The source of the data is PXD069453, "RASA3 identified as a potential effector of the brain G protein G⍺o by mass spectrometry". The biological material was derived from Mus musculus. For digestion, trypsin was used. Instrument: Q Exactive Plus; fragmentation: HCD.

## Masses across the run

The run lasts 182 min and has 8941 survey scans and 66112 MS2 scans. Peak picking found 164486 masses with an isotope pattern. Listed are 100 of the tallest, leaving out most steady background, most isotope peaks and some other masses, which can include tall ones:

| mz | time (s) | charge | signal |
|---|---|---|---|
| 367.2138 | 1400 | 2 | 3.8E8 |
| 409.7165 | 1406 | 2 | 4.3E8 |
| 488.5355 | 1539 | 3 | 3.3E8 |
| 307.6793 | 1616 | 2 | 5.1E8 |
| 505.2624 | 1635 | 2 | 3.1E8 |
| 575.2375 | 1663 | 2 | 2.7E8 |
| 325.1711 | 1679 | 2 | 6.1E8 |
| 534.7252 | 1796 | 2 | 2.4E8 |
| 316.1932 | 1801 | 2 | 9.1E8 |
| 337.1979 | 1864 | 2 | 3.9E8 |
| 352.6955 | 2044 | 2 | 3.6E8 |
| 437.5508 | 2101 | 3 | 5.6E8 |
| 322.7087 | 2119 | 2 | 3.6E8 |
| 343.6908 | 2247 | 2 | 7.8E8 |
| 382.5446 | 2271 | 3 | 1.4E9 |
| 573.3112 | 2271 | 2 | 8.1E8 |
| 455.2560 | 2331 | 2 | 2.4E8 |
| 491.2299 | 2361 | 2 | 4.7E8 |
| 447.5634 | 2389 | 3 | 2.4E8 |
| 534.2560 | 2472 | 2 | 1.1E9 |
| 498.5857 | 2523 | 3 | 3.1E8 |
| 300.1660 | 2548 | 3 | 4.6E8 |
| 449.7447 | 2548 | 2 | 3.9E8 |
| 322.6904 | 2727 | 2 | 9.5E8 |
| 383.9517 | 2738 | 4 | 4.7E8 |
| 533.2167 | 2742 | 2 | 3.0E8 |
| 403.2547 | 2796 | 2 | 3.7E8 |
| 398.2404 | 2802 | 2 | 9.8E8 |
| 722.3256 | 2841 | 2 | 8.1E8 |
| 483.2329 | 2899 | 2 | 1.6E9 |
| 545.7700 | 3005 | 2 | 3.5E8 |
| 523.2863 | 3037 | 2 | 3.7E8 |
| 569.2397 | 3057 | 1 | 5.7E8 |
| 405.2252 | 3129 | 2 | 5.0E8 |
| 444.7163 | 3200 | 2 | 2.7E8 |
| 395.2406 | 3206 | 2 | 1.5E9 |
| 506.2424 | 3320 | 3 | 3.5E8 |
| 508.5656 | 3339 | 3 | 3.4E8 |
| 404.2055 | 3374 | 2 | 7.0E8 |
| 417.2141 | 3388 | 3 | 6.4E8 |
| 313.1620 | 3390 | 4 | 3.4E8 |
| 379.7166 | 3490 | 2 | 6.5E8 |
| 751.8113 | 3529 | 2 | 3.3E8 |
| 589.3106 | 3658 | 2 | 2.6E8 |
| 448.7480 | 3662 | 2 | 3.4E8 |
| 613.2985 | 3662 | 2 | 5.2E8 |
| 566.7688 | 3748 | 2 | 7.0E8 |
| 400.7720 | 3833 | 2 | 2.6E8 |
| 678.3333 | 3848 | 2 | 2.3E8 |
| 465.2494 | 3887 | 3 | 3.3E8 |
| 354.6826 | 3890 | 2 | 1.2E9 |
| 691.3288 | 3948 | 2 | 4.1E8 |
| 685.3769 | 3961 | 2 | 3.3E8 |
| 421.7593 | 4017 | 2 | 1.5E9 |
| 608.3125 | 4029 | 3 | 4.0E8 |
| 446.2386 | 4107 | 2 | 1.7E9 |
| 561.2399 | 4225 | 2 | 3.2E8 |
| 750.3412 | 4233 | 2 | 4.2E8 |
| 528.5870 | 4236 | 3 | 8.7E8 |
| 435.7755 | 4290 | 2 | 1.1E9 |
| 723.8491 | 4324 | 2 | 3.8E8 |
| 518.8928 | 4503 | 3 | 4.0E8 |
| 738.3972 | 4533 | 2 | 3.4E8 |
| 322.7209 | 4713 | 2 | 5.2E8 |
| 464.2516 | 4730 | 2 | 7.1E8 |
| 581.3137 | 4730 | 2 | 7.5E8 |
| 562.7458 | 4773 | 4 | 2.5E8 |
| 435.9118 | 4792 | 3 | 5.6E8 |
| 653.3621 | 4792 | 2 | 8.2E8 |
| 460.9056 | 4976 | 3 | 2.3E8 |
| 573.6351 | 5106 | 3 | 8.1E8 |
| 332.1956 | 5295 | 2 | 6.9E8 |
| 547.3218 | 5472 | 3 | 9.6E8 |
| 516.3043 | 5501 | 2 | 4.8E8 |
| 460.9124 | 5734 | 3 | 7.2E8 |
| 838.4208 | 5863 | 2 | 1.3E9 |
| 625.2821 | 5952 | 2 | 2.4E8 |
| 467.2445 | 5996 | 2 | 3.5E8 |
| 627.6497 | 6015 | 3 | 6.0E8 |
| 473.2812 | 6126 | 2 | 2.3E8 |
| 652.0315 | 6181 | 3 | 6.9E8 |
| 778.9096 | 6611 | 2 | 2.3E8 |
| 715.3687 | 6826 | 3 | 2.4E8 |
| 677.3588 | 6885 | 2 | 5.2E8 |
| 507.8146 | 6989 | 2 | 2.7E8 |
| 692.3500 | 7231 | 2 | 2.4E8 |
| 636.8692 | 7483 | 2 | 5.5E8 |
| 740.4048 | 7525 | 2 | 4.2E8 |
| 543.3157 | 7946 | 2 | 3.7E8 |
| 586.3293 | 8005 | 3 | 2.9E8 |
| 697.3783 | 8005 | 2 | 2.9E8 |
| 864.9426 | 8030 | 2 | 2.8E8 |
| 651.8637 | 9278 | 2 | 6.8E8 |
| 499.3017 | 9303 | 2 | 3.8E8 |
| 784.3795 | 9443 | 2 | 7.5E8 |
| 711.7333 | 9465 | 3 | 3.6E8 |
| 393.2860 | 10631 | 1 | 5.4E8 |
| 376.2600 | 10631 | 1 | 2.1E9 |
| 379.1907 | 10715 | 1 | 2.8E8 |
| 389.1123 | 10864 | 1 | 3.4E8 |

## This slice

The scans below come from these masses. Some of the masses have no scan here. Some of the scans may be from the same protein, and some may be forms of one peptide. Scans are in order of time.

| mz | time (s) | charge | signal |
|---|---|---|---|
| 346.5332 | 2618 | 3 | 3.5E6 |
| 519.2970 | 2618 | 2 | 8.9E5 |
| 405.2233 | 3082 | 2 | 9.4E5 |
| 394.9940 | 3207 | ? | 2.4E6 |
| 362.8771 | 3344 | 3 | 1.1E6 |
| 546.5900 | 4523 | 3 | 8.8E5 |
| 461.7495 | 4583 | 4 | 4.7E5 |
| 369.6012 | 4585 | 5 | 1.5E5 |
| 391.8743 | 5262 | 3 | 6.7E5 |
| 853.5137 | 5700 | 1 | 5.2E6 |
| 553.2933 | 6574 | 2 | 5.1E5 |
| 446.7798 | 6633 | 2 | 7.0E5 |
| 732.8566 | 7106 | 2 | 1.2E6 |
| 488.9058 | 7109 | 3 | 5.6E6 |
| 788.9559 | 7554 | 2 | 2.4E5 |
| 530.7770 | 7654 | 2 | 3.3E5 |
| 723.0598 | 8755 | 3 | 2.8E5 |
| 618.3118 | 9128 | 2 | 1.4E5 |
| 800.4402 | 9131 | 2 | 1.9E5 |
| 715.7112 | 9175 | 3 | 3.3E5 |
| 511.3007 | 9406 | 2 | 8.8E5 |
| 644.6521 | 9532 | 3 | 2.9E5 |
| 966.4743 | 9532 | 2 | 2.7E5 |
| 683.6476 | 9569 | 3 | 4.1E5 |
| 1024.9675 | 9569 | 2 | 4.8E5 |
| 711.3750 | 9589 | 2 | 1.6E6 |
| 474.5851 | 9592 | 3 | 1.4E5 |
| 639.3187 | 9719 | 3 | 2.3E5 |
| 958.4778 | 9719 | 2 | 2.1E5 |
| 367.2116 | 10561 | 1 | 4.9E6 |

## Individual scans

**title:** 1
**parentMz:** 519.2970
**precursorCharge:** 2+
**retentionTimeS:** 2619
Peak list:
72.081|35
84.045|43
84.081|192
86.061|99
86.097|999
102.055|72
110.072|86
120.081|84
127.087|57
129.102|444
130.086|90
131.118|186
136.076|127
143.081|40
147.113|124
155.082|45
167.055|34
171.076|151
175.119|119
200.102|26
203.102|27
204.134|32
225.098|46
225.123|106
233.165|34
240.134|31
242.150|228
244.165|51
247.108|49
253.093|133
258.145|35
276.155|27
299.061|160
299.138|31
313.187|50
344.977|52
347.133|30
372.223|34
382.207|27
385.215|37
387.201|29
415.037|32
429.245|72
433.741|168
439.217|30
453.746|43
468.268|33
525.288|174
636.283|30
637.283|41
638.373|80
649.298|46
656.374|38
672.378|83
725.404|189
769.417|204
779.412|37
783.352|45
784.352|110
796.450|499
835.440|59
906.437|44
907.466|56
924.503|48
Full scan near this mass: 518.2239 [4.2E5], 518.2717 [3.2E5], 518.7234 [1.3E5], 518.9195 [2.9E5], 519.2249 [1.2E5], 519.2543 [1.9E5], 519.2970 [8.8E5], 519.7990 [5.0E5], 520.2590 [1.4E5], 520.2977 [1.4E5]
Annotated peaks: y1 = 175.119, y4 = 468.268, y5 = 525.288, y6 = 638.373, y7 = 725.404, y8 = 796.450, y9 = 924.503, b2 = 242.150, b3 = 313.187, y8-NH3 = 779.412, y9-NH3 = 907.466, y9-H2O++ = 453.746, b2-NH3 = 225.123, b4-H2O = 382.207, int QA = 200.102, int SLG-H2O = 240.134, int SLG = 258.145, imm. V = 72.081, imm. Q-NH3 = 84.045, imm. L/I = 86.097, imm. H = 110.072
Interpretation: IQASLGGHVR (99%)

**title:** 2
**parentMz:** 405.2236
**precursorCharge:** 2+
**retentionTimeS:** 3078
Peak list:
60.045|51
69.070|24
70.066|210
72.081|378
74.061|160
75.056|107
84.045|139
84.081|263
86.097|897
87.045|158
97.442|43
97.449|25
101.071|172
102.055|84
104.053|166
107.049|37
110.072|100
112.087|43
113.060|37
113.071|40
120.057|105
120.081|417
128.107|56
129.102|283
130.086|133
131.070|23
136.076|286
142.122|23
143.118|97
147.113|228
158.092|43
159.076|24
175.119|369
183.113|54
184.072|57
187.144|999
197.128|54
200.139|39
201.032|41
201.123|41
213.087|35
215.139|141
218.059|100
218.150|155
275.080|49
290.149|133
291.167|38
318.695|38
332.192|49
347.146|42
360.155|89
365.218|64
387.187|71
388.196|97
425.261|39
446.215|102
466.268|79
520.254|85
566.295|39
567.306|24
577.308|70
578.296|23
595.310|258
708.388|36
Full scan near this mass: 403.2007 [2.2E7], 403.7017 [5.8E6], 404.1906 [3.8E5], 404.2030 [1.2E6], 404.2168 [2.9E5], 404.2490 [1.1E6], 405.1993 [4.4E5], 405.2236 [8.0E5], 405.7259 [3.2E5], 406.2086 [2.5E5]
Annotated peaks: y1 = 147.113, y2 = 218.150, y3 = 365.218, y4 = 466.268, y5 = 595.310, y6 = 708.388, b2 = 215.139, y1-H2O = 129.102, y1-NH3 = 130.086, y2-H2O = 200.139, y2-NH3 = 201.123, b2-H2O = 197.128, a1 = 74.061, a2 = 187.144, imm. E-H2O = 84.045, imm. K-NH3 = 84.081, imm. L/I = 86.097, imm. E = 102.055, imm. F = 120.081
Interpretation: TIETFAK (99%)

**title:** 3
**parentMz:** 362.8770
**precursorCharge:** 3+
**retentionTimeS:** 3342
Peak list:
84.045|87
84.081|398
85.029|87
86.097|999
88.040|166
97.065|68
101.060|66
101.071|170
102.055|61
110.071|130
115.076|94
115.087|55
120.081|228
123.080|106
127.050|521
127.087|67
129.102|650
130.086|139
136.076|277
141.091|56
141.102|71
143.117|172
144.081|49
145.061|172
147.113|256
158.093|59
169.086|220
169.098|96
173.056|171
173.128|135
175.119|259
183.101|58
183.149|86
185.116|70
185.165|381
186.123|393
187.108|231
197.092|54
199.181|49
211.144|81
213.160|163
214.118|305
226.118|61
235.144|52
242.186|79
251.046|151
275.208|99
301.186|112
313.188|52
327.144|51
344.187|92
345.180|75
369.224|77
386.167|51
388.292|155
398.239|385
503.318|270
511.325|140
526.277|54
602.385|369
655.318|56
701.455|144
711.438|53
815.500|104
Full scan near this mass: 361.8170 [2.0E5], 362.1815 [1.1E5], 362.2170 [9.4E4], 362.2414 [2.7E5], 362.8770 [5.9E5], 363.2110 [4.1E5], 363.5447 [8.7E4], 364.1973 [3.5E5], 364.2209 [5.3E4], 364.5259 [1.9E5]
Annotated peaks: y1 = 147.113, y2 = 275.208, y3 = 388.292, y4 = 503.318, y5 = 602.385, y6 = 701.455, y7 = 815.500, b2 = 173.056, b4 = 386.167, y1-H2O = 129.102, y1-NH3 = 130.086, a2 = 145.061, int VNV = 313.188, imm. K-NH3 = 84.081, imm. L/I = 86.097, imm. D = 88.040
Interpretation: GDVNVVDLKK (99%)

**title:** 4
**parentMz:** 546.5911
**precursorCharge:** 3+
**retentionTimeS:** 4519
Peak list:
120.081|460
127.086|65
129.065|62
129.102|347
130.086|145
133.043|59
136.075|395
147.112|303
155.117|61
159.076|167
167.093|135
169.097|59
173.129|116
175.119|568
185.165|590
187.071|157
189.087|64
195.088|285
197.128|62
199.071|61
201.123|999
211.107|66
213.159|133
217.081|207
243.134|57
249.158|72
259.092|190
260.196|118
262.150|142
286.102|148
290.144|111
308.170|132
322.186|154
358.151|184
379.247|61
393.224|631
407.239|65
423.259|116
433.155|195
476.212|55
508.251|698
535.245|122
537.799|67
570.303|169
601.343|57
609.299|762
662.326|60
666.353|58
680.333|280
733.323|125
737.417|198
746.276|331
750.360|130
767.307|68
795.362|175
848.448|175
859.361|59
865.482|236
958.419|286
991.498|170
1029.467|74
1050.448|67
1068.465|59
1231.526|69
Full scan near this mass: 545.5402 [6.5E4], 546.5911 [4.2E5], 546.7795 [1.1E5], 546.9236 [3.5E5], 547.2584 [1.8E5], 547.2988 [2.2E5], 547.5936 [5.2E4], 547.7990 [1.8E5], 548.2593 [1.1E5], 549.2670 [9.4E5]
Annotated peaks: y1 = 175.119, y2 = 322.186, y3 = 393.224, y4 = 508.251, y5 = 609.299, y6 = 680.333, y7 = 795.362, y10 = 1068.465, y11 = 1231.526, b2 = 213.159, b4 = 407.239, b5 = 570.303, b9 = 958.419, b10 = 1029.467, y6-H2O = 662.326, y10-H2O = 1050.448, a2 = 185.165, a4 = 379.247, int GE-CO = 159.076, int GH-CO = 167.093, int GE = 187.071, int TD-CO = 189.087, int GH = 195.088, int TD-H2O = 199.071, int TD = 217.081, int IGH = 308.170, int GHY = 358.151, imm. F = 120.081, imm. Y = 136.075
Interpretation: VIGHYSGEDATDAFR (99%)

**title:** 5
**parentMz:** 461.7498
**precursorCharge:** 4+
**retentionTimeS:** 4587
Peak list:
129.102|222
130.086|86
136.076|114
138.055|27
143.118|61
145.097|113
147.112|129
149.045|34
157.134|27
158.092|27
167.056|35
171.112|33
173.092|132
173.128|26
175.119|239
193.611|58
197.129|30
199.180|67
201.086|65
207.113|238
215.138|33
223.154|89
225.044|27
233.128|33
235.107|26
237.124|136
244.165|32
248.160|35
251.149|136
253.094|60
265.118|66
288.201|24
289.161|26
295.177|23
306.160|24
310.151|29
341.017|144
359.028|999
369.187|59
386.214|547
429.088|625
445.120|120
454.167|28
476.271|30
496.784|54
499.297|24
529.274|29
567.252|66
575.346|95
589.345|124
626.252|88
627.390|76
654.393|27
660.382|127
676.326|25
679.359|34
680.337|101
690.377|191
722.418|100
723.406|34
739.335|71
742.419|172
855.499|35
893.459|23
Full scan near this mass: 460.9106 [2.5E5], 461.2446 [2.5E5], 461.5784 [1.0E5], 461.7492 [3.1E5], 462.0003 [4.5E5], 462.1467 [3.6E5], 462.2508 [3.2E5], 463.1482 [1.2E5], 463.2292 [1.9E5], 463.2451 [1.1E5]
Annotated peaks: y1 = 175.119, y2 = 289.161, y3 = 386.214, y3++ = 193.611, y4 = 499.297, y5 = 627.390, y6 = 742.419, y7 = 855.499, y8++ = 496.784, b2 = 173.092, b3 = 310.151, b6 = 626.252, b7 = 739.335, y1-NH3 = 158.092, y3-NH3 = 369.187, a2 = 145.097, int HDSN = 454.167
Interpretation: TAHDSNILHIDKLPNR (99%)

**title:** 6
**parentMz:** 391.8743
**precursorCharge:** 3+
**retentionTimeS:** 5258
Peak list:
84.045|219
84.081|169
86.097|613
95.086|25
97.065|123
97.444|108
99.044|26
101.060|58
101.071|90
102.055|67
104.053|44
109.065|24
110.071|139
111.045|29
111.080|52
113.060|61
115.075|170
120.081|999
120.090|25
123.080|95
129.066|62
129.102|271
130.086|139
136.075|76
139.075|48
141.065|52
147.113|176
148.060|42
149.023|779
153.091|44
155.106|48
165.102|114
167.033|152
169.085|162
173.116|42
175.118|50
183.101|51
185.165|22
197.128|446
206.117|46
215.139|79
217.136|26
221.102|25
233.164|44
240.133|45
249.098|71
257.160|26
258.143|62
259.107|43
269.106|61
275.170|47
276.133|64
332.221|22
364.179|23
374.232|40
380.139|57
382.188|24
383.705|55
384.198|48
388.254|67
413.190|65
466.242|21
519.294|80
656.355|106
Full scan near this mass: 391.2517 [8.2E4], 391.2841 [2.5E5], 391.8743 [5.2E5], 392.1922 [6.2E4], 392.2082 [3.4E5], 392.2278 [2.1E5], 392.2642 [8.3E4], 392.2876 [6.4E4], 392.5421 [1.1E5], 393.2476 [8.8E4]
Annotated peaks: y1 = 147.113, y2 = 275.170, y3 = 388.254, y4 = 519.294, y5 = 656.355, y7++ = 466.242, y1-H2O = 129.102, y1-NH3 = 130.086, y2-H2O = 257.160, y2-NH3 = 258.143, y6-NH3++ = 384.198, a1 = 102.055, a2 = 215.139, int HML = 382.188, int FQH = 413.190, imm. E-H2O = 84.045, imm. K-NH3 = 84.081, imm. L/I = 86.097, imm. Q = 101.071, imm. M = 104.053, imm. H = 110.071, imm. F = 120.081
Interpretation: ELFQHMLQK (99%)

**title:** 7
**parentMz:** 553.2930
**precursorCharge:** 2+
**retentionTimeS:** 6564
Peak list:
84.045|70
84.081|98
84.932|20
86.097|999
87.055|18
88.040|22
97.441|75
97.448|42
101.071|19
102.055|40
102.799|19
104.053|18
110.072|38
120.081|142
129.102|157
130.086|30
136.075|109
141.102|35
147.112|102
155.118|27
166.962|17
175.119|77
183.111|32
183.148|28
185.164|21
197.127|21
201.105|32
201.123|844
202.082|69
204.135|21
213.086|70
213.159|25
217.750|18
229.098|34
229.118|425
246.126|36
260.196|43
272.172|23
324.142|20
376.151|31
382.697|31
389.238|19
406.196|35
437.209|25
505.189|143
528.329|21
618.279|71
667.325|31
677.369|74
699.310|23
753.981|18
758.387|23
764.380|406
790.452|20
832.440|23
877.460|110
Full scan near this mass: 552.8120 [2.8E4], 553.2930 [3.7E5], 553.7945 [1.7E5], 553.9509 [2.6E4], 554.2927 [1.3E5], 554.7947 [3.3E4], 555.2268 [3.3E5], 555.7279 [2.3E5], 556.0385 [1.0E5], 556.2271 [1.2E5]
Annotated peaks: y1 = 147.112, y2 = 260.196, y3 = 389.238, y5 = 667.325, y6 = 764.380, y6++ = 382.697, y7 = 877.460, b2 = 229.118, y1-H2O = 129.102, y1-NH3 = 130.086, a1 = 88.040, a2 = 201.123, int PD = 213.086, int PDY = 376.151, int YEL = 406.196, int PDYE = 505.189, int PDYEL = 618.279, imm. E-H2O = 84.045, imm. K-NH3 = 84.081, imm. L/I = 86.097, imm. E = 102.055, imm. Y = 136.075
Interpretation: DILPDYELK (99%)

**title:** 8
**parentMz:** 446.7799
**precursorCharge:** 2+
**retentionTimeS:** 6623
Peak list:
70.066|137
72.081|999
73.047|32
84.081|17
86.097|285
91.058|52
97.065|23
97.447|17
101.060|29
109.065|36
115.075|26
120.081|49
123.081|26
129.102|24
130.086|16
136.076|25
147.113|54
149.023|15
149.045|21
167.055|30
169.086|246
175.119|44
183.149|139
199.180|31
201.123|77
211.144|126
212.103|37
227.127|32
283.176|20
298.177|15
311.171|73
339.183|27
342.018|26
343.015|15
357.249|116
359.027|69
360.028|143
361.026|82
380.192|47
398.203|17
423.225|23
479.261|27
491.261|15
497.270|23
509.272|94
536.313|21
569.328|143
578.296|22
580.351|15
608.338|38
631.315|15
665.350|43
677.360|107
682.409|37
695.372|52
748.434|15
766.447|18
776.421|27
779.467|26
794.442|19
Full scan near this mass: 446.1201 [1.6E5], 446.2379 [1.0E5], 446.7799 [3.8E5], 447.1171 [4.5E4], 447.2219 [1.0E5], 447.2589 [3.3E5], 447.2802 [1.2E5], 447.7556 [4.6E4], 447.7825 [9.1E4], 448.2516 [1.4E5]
Annotated peaks: y1 = 147.113, y3 = 357.249, y5 = 569.328, y6 = 682.409, y7 = 779.467, b2 = 211.144, y1-H2O = 129.102, y1-NH3 = 130.086, a2 = 183.149, int PLPD = 423.225, imm. P = 70.066, imm. K-NH3 = 84.081, imm. L/I = 86.097
Interpretation: LPLPDPLK (95%)

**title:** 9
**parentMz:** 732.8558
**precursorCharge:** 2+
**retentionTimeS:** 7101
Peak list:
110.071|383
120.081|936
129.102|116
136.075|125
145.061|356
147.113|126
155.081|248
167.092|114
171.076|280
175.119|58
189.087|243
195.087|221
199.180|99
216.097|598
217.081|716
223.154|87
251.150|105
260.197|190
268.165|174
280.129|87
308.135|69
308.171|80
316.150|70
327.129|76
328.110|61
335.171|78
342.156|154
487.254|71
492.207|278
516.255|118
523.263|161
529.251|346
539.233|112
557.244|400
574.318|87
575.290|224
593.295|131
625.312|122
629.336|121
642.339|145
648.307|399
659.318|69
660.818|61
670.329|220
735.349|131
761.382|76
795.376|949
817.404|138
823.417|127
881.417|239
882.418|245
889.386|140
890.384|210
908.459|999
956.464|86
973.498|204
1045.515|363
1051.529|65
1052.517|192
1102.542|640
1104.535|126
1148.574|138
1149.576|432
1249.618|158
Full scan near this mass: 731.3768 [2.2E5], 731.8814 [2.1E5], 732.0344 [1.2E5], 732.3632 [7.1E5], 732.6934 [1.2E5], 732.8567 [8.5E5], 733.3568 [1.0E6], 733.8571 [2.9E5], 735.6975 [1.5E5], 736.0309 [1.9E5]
Annotated peaks: y2 = 280.129, y4 = 492.207, y5 = 648.307, y6 = 795.376, y7 = 908.459, y8 = 1045.515, y8++ = 523.263, y9 = 1102.542, y10 = 1249.618, y10++ = 625.312, y11++ = 660.818, b2 = 145.061, b3 = 216.097, b6 = 557.244, b7 = 670.329, b8 = 817.404, b9 = 973.498, b9++ = 487.254, b11++ = 593.295, b6-H2O = 539.233, b9-NH3 = 956.464, a6 = 529.251, a7 = 642.339, int GH-CO = 167.092, int GH = 195.087, int HL-CO = 223.154, int HL = 251.150, int GHL = 308.171, int PDN = 327.129, int FGH = 342.156, int FRPD = 516.255, imm. H = 110.071, imm. F = 120.081
Interpretation: SGAFGHLFRPDNF (99%)

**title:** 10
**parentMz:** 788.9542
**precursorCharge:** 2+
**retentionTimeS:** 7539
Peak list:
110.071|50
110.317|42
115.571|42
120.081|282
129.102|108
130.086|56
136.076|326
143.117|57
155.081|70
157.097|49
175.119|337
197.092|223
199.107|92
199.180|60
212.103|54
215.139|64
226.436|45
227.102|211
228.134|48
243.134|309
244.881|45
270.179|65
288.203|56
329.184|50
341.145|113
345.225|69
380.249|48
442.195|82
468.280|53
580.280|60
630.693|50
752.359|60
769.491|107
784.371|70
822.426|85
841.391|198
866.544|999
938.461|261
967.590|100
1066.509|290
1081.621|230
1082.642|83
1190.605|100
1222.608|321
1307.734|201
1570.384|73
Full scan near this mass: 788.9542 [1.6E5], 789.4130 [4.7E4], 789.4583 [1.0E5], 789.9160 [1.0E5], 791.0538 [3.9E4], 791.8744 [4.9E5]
Annotated peaks: y1 = 175.119, y2 = 288.203, y7 = 769.491, y8 = 866.544, y9 = 967.590, y12 = 1307.734, b2 = 157.097, b3 = 270.179, a2 = 129.102, int PEN = 341.145, int PENT = 442.195
Interpretation: VGLPENTPPGTLLLR (99%)

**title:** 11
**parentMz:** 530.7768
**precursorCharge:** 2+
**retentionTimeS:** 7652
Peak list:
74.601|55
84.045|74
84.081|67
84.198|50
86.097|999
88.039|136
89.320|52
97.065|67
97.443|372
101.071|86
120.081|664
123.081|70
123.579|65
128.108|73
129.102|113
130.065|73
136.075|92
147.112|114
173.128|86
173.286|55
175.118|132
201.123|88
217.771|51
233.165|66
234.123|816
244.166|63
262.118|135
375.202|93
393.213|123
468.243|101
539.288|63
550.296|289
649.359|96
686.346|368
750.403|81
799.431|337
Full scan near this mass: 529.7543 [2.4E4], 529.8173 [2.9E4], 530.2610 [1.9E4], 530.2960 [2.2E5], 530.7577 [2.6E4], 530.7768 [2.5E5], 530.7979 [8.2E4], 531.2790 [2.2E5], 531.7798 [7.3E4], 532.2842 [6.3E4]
Annotated peaks: y1 = 147.112, y4 = 468.243, y6 = 686.346, y7 = 799.431, b2 = 262.118, b3 = 375.202, y1-H2O = 129.102, a2 = 234.123, imm. K-NH3 = 84.081, imm. L/I = 86.097, imm. F = 120.081
Interpretation: NFLFASSFK (99%)

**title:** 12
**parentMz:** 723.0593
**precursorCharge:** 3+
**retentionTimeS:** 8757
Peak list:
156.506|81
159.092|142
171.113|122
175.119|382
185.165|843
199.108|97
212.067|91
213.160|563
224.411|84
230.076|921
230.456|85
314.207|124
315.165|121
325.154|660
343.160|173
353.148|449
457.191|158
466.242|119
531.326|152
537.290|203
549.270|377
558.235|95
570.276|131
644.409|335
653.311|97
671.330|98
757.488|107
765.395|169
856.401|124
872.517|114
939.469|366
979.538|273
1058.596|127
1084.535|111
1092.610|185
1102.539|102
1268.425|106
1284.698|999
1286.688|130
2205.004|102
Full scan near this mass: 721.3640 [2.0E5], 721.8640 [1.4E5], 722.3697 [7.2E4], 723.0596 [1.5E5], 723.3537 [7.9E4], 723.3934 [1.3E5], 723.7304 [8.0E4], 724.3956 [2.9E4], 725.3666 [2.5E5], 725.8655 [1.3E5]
Annotated peaks: y1 = 175.119, y4 = 531.326, y5 = 644.409, y6 = 757.488, y7 = 872.517, y8 = 1058.596, y10 = 1284.698, b2 = 213.160, b3 = 314.207, a2 = 185.165, int TP-CO = 171.113, int TP = 199.108, int PTEE = 457.191, int PTEEL = 570.276, imm. W = 159.092
Interpretation: LVTPTEELPEWDIIEVKR (99%)

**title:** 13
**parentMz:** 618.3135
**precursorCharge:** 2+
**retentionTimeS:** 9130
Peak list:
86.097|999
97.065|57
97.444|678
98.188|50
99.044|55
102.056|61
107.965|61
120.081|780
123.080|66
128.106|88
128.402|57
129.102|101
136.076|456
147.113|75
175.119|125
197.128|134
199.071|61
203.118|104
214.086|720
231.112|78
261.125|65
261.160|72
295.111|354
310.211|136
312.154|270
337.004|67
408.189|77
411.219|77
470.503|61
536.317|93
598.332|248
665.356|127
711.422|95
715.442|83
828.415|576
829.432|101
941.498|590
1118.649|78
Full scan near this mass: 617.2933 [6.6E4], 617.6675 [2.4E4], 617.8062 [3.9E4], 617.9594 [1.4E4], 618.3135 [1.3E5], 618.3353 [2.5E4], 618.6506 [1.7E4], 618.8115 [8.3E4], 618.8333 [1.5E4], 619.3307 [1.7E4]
Annotated peaks: y1 = 175.119, y4 = 536.317, y5 = 665.356, y6 = 828.415, y7 = 941.498, b2 = 295.111, b3 = 408.189, b2-CH4SO = 231.112, int M[Oxidation]I = 261.125, imm. L/I = 86.097, imm. E = 102.056, imm. F = 120.081, imm. Y = 136.076
Interpretation: FM[Oxidation]IYELFTR (90%)

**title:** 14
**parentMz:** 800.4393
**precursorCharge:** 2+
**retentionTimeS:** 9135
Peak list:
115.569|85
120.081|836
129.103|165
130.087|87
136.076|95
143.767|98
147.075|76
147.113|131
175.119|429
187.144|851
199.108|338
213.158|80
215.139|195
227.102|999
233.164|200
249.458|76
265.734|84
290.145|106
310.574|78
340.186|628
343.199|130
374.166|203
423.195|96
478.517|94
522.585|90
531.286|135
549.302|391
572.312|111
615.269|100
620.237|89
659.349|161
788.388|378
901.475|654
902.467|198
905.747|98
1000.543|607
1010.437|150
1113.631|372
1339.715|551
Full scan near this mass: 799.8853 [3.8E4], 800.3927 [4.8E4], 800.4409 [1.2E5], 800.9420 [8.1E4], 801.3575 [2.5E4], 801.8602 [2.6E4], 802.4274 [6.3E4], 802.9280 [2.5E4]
Annotated peaks: y1 = 175.119, y2 = 290.145, y4 = 531.286, y5 = 659.349, y6 = 788.388, y7 = 901.475, y8 = 1000.543, y9 = 1113.631, y11 = 1339.715, a2 = 233.164, int PE-CO = 199.108, int LV = 213.158, int PE = 227.102, int PEL = 340.186, imm. F = 120.081
Interpretation: LFPELVLEQQLDR (99%)

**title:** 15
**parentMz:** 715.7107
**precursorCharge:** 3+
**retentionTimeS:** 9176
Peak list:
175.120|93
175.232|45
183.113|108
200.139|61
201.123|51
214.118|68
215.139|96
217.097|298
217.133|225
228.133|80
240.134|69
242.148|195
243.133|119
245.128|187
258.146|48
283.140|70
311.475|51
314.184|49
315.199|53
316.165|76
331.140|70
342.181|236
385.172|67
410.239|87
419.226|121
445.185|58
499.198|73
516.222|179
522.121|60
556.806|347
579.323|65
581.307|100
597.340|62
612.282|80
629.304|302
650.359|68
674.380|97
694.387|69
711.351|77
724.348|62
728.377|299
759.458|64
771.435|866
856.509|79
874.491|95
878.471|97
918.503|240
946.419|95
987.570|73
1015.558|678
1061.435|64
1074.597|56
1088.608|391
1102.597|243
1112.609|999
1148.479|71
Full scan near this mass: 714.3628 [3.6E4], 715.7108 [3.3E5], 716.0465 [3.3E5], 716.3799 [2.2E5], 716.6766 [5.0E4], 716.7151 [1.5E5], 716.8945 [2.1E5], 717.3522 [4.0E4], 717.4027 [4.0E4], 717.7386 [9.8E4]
Annotated peaks: y4 = 419.226, y7 = 674.380, y8 = 771.435, y9 = 918.503, y10 = 1015.558, y11 = 1112.609, y11++ = 556.806, b2 = 228.133, b6 = 629.304, b7 = 728.377, y2-NH3 = 258.146, b6-NH3 = 612.282, b7-NH3 = 711.351, a2 = 200.139, int PF-CO = 217.133, int PAA = 240.134, int VAA = 242.148, int PF = 245.128, int FPA = 316.165, int PPF = 342.181, int PAAIG = 410.239, int NC[Carbamidomethyl]VA = 445.185, int PPFPAA = 581.307, int PFPAAI = 597.340
Interpretation: INC[Carbamidomethyl]VAAVFSAPPFPAAIGSQK (90%)

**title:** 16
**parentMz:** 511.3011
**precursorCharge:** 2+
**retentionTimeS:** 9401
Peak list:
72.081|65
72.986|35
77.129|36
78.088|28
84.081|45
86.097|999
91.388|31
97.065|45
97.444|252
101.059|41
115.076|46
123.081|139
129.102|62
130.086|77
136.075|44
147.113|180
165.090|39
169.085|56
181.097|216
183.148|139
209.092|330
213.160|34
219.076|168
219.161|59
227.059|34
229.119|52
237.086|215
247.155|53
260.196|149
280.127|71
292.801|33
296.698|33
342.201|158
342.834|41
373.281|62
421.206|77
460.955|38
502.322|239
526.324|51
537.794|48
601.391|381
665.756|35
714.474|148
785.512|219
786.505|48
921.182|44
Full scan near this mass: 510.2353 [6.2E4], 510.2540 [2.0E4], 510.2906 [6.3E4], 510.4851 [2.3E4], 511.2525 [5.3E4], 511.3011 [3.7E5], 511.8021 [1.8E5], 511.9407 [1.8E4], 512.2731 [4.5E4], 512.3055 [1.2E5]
Annotated peaks: y1 = 147.113, y2 = 260.196, y3 = 373.281, y5 = 601.391, b3 = 421.206, y1-H2O = 129.102, y1-NH3 = 130.086, int EVI = 342.201, imm. V = 72.081, imm. K-NH3 = 84.081, imm. L/I = 86.097, imm. Y = 136.075
Interpretation: EYKEVILK (45%)

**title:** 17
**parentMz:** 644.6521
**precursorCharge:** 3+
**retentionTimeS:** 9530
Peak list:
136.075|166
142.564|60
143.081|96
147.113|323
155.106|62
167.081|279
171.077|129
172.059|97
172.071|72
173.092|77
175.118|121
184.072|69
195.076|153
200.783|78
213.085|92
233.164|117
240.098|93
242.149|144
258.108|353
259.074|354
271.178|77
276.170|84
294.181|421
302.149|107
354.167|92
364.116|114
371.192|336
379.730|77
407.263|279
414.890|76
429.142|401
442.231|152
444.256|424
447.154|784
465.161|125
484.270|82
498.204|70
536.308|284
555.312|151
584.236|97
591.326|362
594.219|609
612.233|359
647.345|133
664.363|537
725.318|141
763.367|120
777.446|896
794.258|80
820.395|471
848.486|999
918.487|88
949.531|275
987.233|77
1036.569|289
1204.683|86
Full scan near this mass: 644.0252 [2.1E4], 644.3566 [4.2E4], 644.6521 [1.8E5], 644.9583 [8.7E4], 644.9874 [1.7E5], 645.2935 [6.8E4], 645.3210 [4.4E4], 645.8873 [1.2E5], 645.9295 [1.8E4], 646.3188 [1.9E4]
Annotated peaks: y1 = 147.113, y2 = 294.181, y3 = 407.263, y4 = 536.308, y5 = 664.363, y6 = 777.446, y7 = 848.486, y8 = 949.531, y9 = 1036.569, b3 = 364.116, b4 = 465.161, b5 = 612.233, b6 = 725.318, y2-H2O = 276.170, y5-NH3 = 647.345, b2-CH4SO = 213.085, b2-H2O = 259.074, b4-H2O = 447.154, b5-H2O = 594.219, a5 = 584.236, int GN = 172.071, int TA = 173.092, int QE-H2O = 240.098, int IQ = 242.149, int QE = 258.108, int IQE = 371.192, int AIQE = 442.231
Interpretation: [Acetyl]-M[Oxidation]SSTFIGNSTAIQELFK (90%)

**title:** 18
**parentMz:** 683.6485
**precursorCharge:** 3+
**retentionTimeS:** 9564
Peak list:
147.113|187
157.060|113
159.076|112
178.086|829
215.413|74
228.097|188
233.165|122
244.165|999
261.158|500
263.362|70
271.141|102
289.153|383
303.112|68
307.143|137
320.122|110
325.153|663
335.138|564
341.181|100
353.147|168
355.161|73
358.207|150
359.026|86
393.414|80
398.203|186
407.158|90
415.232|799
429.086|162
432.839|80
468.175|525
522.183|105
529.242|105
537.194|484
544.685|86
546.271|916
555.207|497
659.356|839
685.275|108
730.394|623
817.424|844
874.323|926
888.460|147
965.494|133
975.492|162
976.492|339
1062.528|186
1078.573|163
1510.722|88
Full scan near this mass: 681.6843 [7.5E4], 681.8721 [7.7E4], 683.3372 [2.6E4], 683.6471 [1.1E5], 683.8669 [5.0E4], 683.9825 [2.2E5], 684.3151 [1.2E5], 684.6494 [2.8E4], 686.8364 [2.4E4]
Annotated peaks: y1 = 147.113, y2 = 244.165, y3 = 358.207, y4 = 415.232, y5 = 546.271, y6 = 659.356, y7 = 730.394, y8 = 817.424, y9 = 888.460, y10 = 975.492, y11 = 1062.528, b2 = 353.147, b3 = 468.175, b4 = 555.207, b7 = 874.323, y3-NH3 = 341.181, y4-NH3 = 398.203, y5-NH3 = 529.242, b2-H2O = 335.138, b4-H2O = 537.194, a1 = 178.086, a2 = 325.153, int SA = 159.076, int MGN = 303.112, int FGD = 320.122, int DSFG = 407.158
Interpretation: [Acetyl]-YFDSFGDLSSASAIMGNPK (90%)

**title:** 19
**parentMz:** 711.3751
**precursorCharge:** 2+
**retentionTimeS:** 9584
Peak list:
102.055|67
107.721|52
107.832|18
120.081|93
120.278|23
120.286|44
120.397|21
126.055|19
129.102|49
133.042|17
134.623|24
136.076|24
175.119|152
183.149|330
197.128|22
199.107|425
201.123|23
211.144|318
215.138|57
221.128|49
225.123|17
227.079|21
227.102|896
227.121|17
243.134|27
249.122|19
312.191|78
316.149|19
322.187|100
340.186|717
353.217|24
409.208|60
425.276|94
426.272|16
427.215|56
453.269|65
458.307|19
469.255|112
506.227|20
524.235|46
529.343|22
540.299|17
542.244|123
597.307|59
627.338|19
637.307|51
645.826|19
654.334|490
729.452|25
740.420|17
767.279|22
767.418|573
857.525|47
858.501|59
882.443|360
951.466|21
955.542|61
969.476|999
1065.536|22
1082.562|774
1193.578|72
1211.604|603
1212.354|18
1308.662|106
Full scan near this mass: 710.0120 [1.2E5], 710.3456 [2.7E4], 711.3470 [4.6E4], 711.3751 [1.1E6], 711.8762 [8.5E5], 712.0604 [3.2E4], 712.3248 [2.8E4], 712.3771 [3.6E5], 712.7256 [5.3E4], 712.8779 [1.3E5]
Annotated peaks: y1 = 175.119, y2 = 322.187, y3 = 469.255, y5 = 654.334, y6 = 767.418, y7 = 882.443, y8 = 969.476, y9 = 1082.562, y10 = 1211.604, y11 = 1308.662, b2 = 211.144, b3 = 340.186, b4 = 453.269, b5 = 540.299, y8-H2O = 951.466, y9-NH3 = 1065.536, y11-H2O++ = 645.826, a2 = 183.149, a3 = 312.191, a4 = 425.276, int PE-CO = 199.107, int LS = 201.123, int EL-CO = 215.138, int EL-H2O = 225.123, int PE = 227.102, int EL = 243.134, int LSD = 316.149, int PELS = 427.215, int PELSD = 542.244, imm. E = 102.055, imm. F = 120.081
Interpretation: LPELSDLGQFFR (99%)

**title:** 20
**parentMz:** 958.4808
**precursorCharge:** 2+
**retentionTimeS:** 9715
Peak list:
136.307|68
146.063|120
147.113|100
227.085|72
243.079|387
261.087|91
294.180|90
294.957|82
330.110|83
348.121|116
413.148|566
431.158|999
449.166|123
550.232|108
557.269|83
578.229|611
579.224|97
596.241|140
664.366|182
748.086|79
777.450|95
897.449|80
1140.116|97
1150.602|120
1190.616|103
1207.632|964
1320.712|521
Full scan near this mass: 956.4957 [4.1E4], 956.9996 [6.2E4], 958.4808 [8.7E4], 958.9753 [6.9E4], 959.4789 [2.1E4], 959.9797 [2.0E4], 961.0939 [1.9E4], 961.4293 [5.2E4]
Compared with scan 17, this peptide measures about 15.99 Da lighter. Shared peaks include scan 17's y1, y2, y5 and y6. Moved by the same mass: that scan's b3 to 348.121, b4 to 449.166, b5 to 596.241.
Annotated peaks: y1 = 147.113, y2 = 294.180, y5 = 664.366, y6 = 777.450, y10 = 1150.602, y11 = 1207.632, y12 = 1320.712, b2 = 261.087, b3 = 348.121, b4 = 449.166, b5 = 596.241, y11-NH3 = 1190.616, b2-H2O = 243.079, b3-H2O = 330.110, b4-H2O = 431.158, b5-H2O = 578.229, a1 = 146.063
Interpretation: [Delta:H(2)C(2)]-M[Oxidation]SSTFIGNSTAIQELFK (90%)

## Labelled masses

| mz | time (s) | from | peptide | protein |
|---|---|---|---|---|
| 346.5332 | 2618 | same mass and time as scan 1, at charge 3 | IQASLGGHVR | Acsl6 |
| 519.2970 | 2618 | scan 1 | IQASLGGHVR | Acsl6 |
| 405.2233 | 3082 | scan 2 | TIETFAK | Gabbr1 |
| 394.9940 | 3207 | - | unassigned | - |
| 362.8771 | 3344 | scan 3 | GDVNVVDLKK | Pde1a |
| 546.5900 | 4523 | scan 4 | VIGHYSGEDATDAFR | Fads2 |
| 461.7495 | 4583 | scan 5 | TAHDSNILHIDKLPNR | Wdr41 |
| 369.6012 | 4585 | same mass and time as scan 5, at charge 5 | TAHDSNILHIDKLPNR | Wdr41 |
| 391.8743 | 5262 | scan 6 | ELFQHMLQK | Atat1 |
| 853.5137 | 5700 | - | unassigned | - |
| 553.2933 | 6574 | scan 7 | DILPDYELK | Gabbr1 |
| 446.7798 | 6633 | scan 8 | LPLPDPLK | Pcmtd2 (or a close relative) |
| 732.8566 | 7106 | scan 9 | SGAFGHLFRPDNF | Tubb3 |
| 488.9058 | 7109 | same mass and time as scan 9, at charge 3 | SGAFGHLFRPDNF | Tubb3 |
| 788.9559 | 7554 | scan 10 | VGLPENTPPGTLLLR | Pcdhgc5 |
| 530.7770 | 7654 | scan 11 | NFLFASSFK | Lgi1 |
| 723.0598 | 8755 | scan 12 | LVTPTEELPEWDIIEVKR | Wdr41 |
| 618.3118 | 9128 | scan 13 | FM[Oxidation]IYELFTR | Pde1a |
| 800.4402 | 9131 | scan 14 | LFPELVLEQQLDR | Pcdhgc5 |
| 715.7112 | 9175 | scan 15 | INC[Carbamidomethyl]VAAVFSAPPFPAAIGSQK | Psd3 |
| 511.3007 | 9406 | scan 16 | EYKEVILK (only a guess) | Armcx3, if the peptide is right |
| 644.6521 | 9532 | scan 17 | [Acetyl]-M[Oxidation]SSTFIGNSTAIQELFK | Tubb3 |
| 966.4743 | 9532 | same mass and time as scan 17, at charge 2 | [Acetyl]-M[Oxidation]SSTFIGNSTAIQELFK | Tubb3 |
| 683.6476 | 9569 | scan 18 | [Acetyl]-YFDSFGDLSSASAIMGNPK | Hbb-b2 (or a close relative) |
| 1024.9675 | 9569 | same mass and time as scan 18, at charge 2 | [Acetyl]-YFDSFGDLSSASAIMGNPK | Hbb-b2 (or a close relative) |
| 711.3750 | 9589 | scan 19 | LPELSDLGQFFR | Acsl6 |
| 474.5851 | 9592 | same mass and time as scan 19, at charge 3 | LPELSDLGQFFR | Acsl6 |
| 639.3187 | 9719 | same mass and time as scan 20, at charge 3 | [Delta:H(2)C(2)]-M[Oxidation]SSTFIGNSTAIQELFK | Tubb3 |
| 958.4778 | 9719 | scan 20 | [Delta:H(2)C(2)]-M[Oxidation]SSTFIGNSTAIQELFK | Tubb3 |
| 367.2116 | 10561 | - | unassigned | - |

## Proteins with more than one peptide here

- Scans 1 and 19: 2 peptides of Long-chain-fatty-acid--CoA ligase 6 (Acsl6, Q91WC3). These scans cover residues 12-23 and 420-429 of its 697 residues.
- Scans 2 and 7: 2 peptides of Gamma-aminobutyric acid type B receptor subunit 1 (Gabbr1, Q9WV18). These scans cover residues 203-211 and 736-742 of its 960 residues.
- Scans 3 and 13: 2 peptides of Dual specificity calcium/calmodulin-dependent 3',5'-cyclic nucleotide phosphodiesterase 1A (Pde1a, Q61481). These scans cover residues 45-54 and 178-186 of its 545 residues.
- Scans 5 and 12: 2 peptides of WD repeat-containing protein 41 (Wdr41, Q3UDP0). These scans cover residues 200-217 and 320-335 of its 460 residues.
- Scans 9, 17 and 20: 2 peptides of Tubulin beta-3 chain (Tubb3, Q9ERD7). These scans cover residues 78-90 and 363-379 of its 450 residues.
- Scans 10 and 14: 2 peptides of Protocadherin gamma-C5 (Pcdhgc5, Q91XW9). These scans cover residues 190-202 and 249-263 of its 944 residues.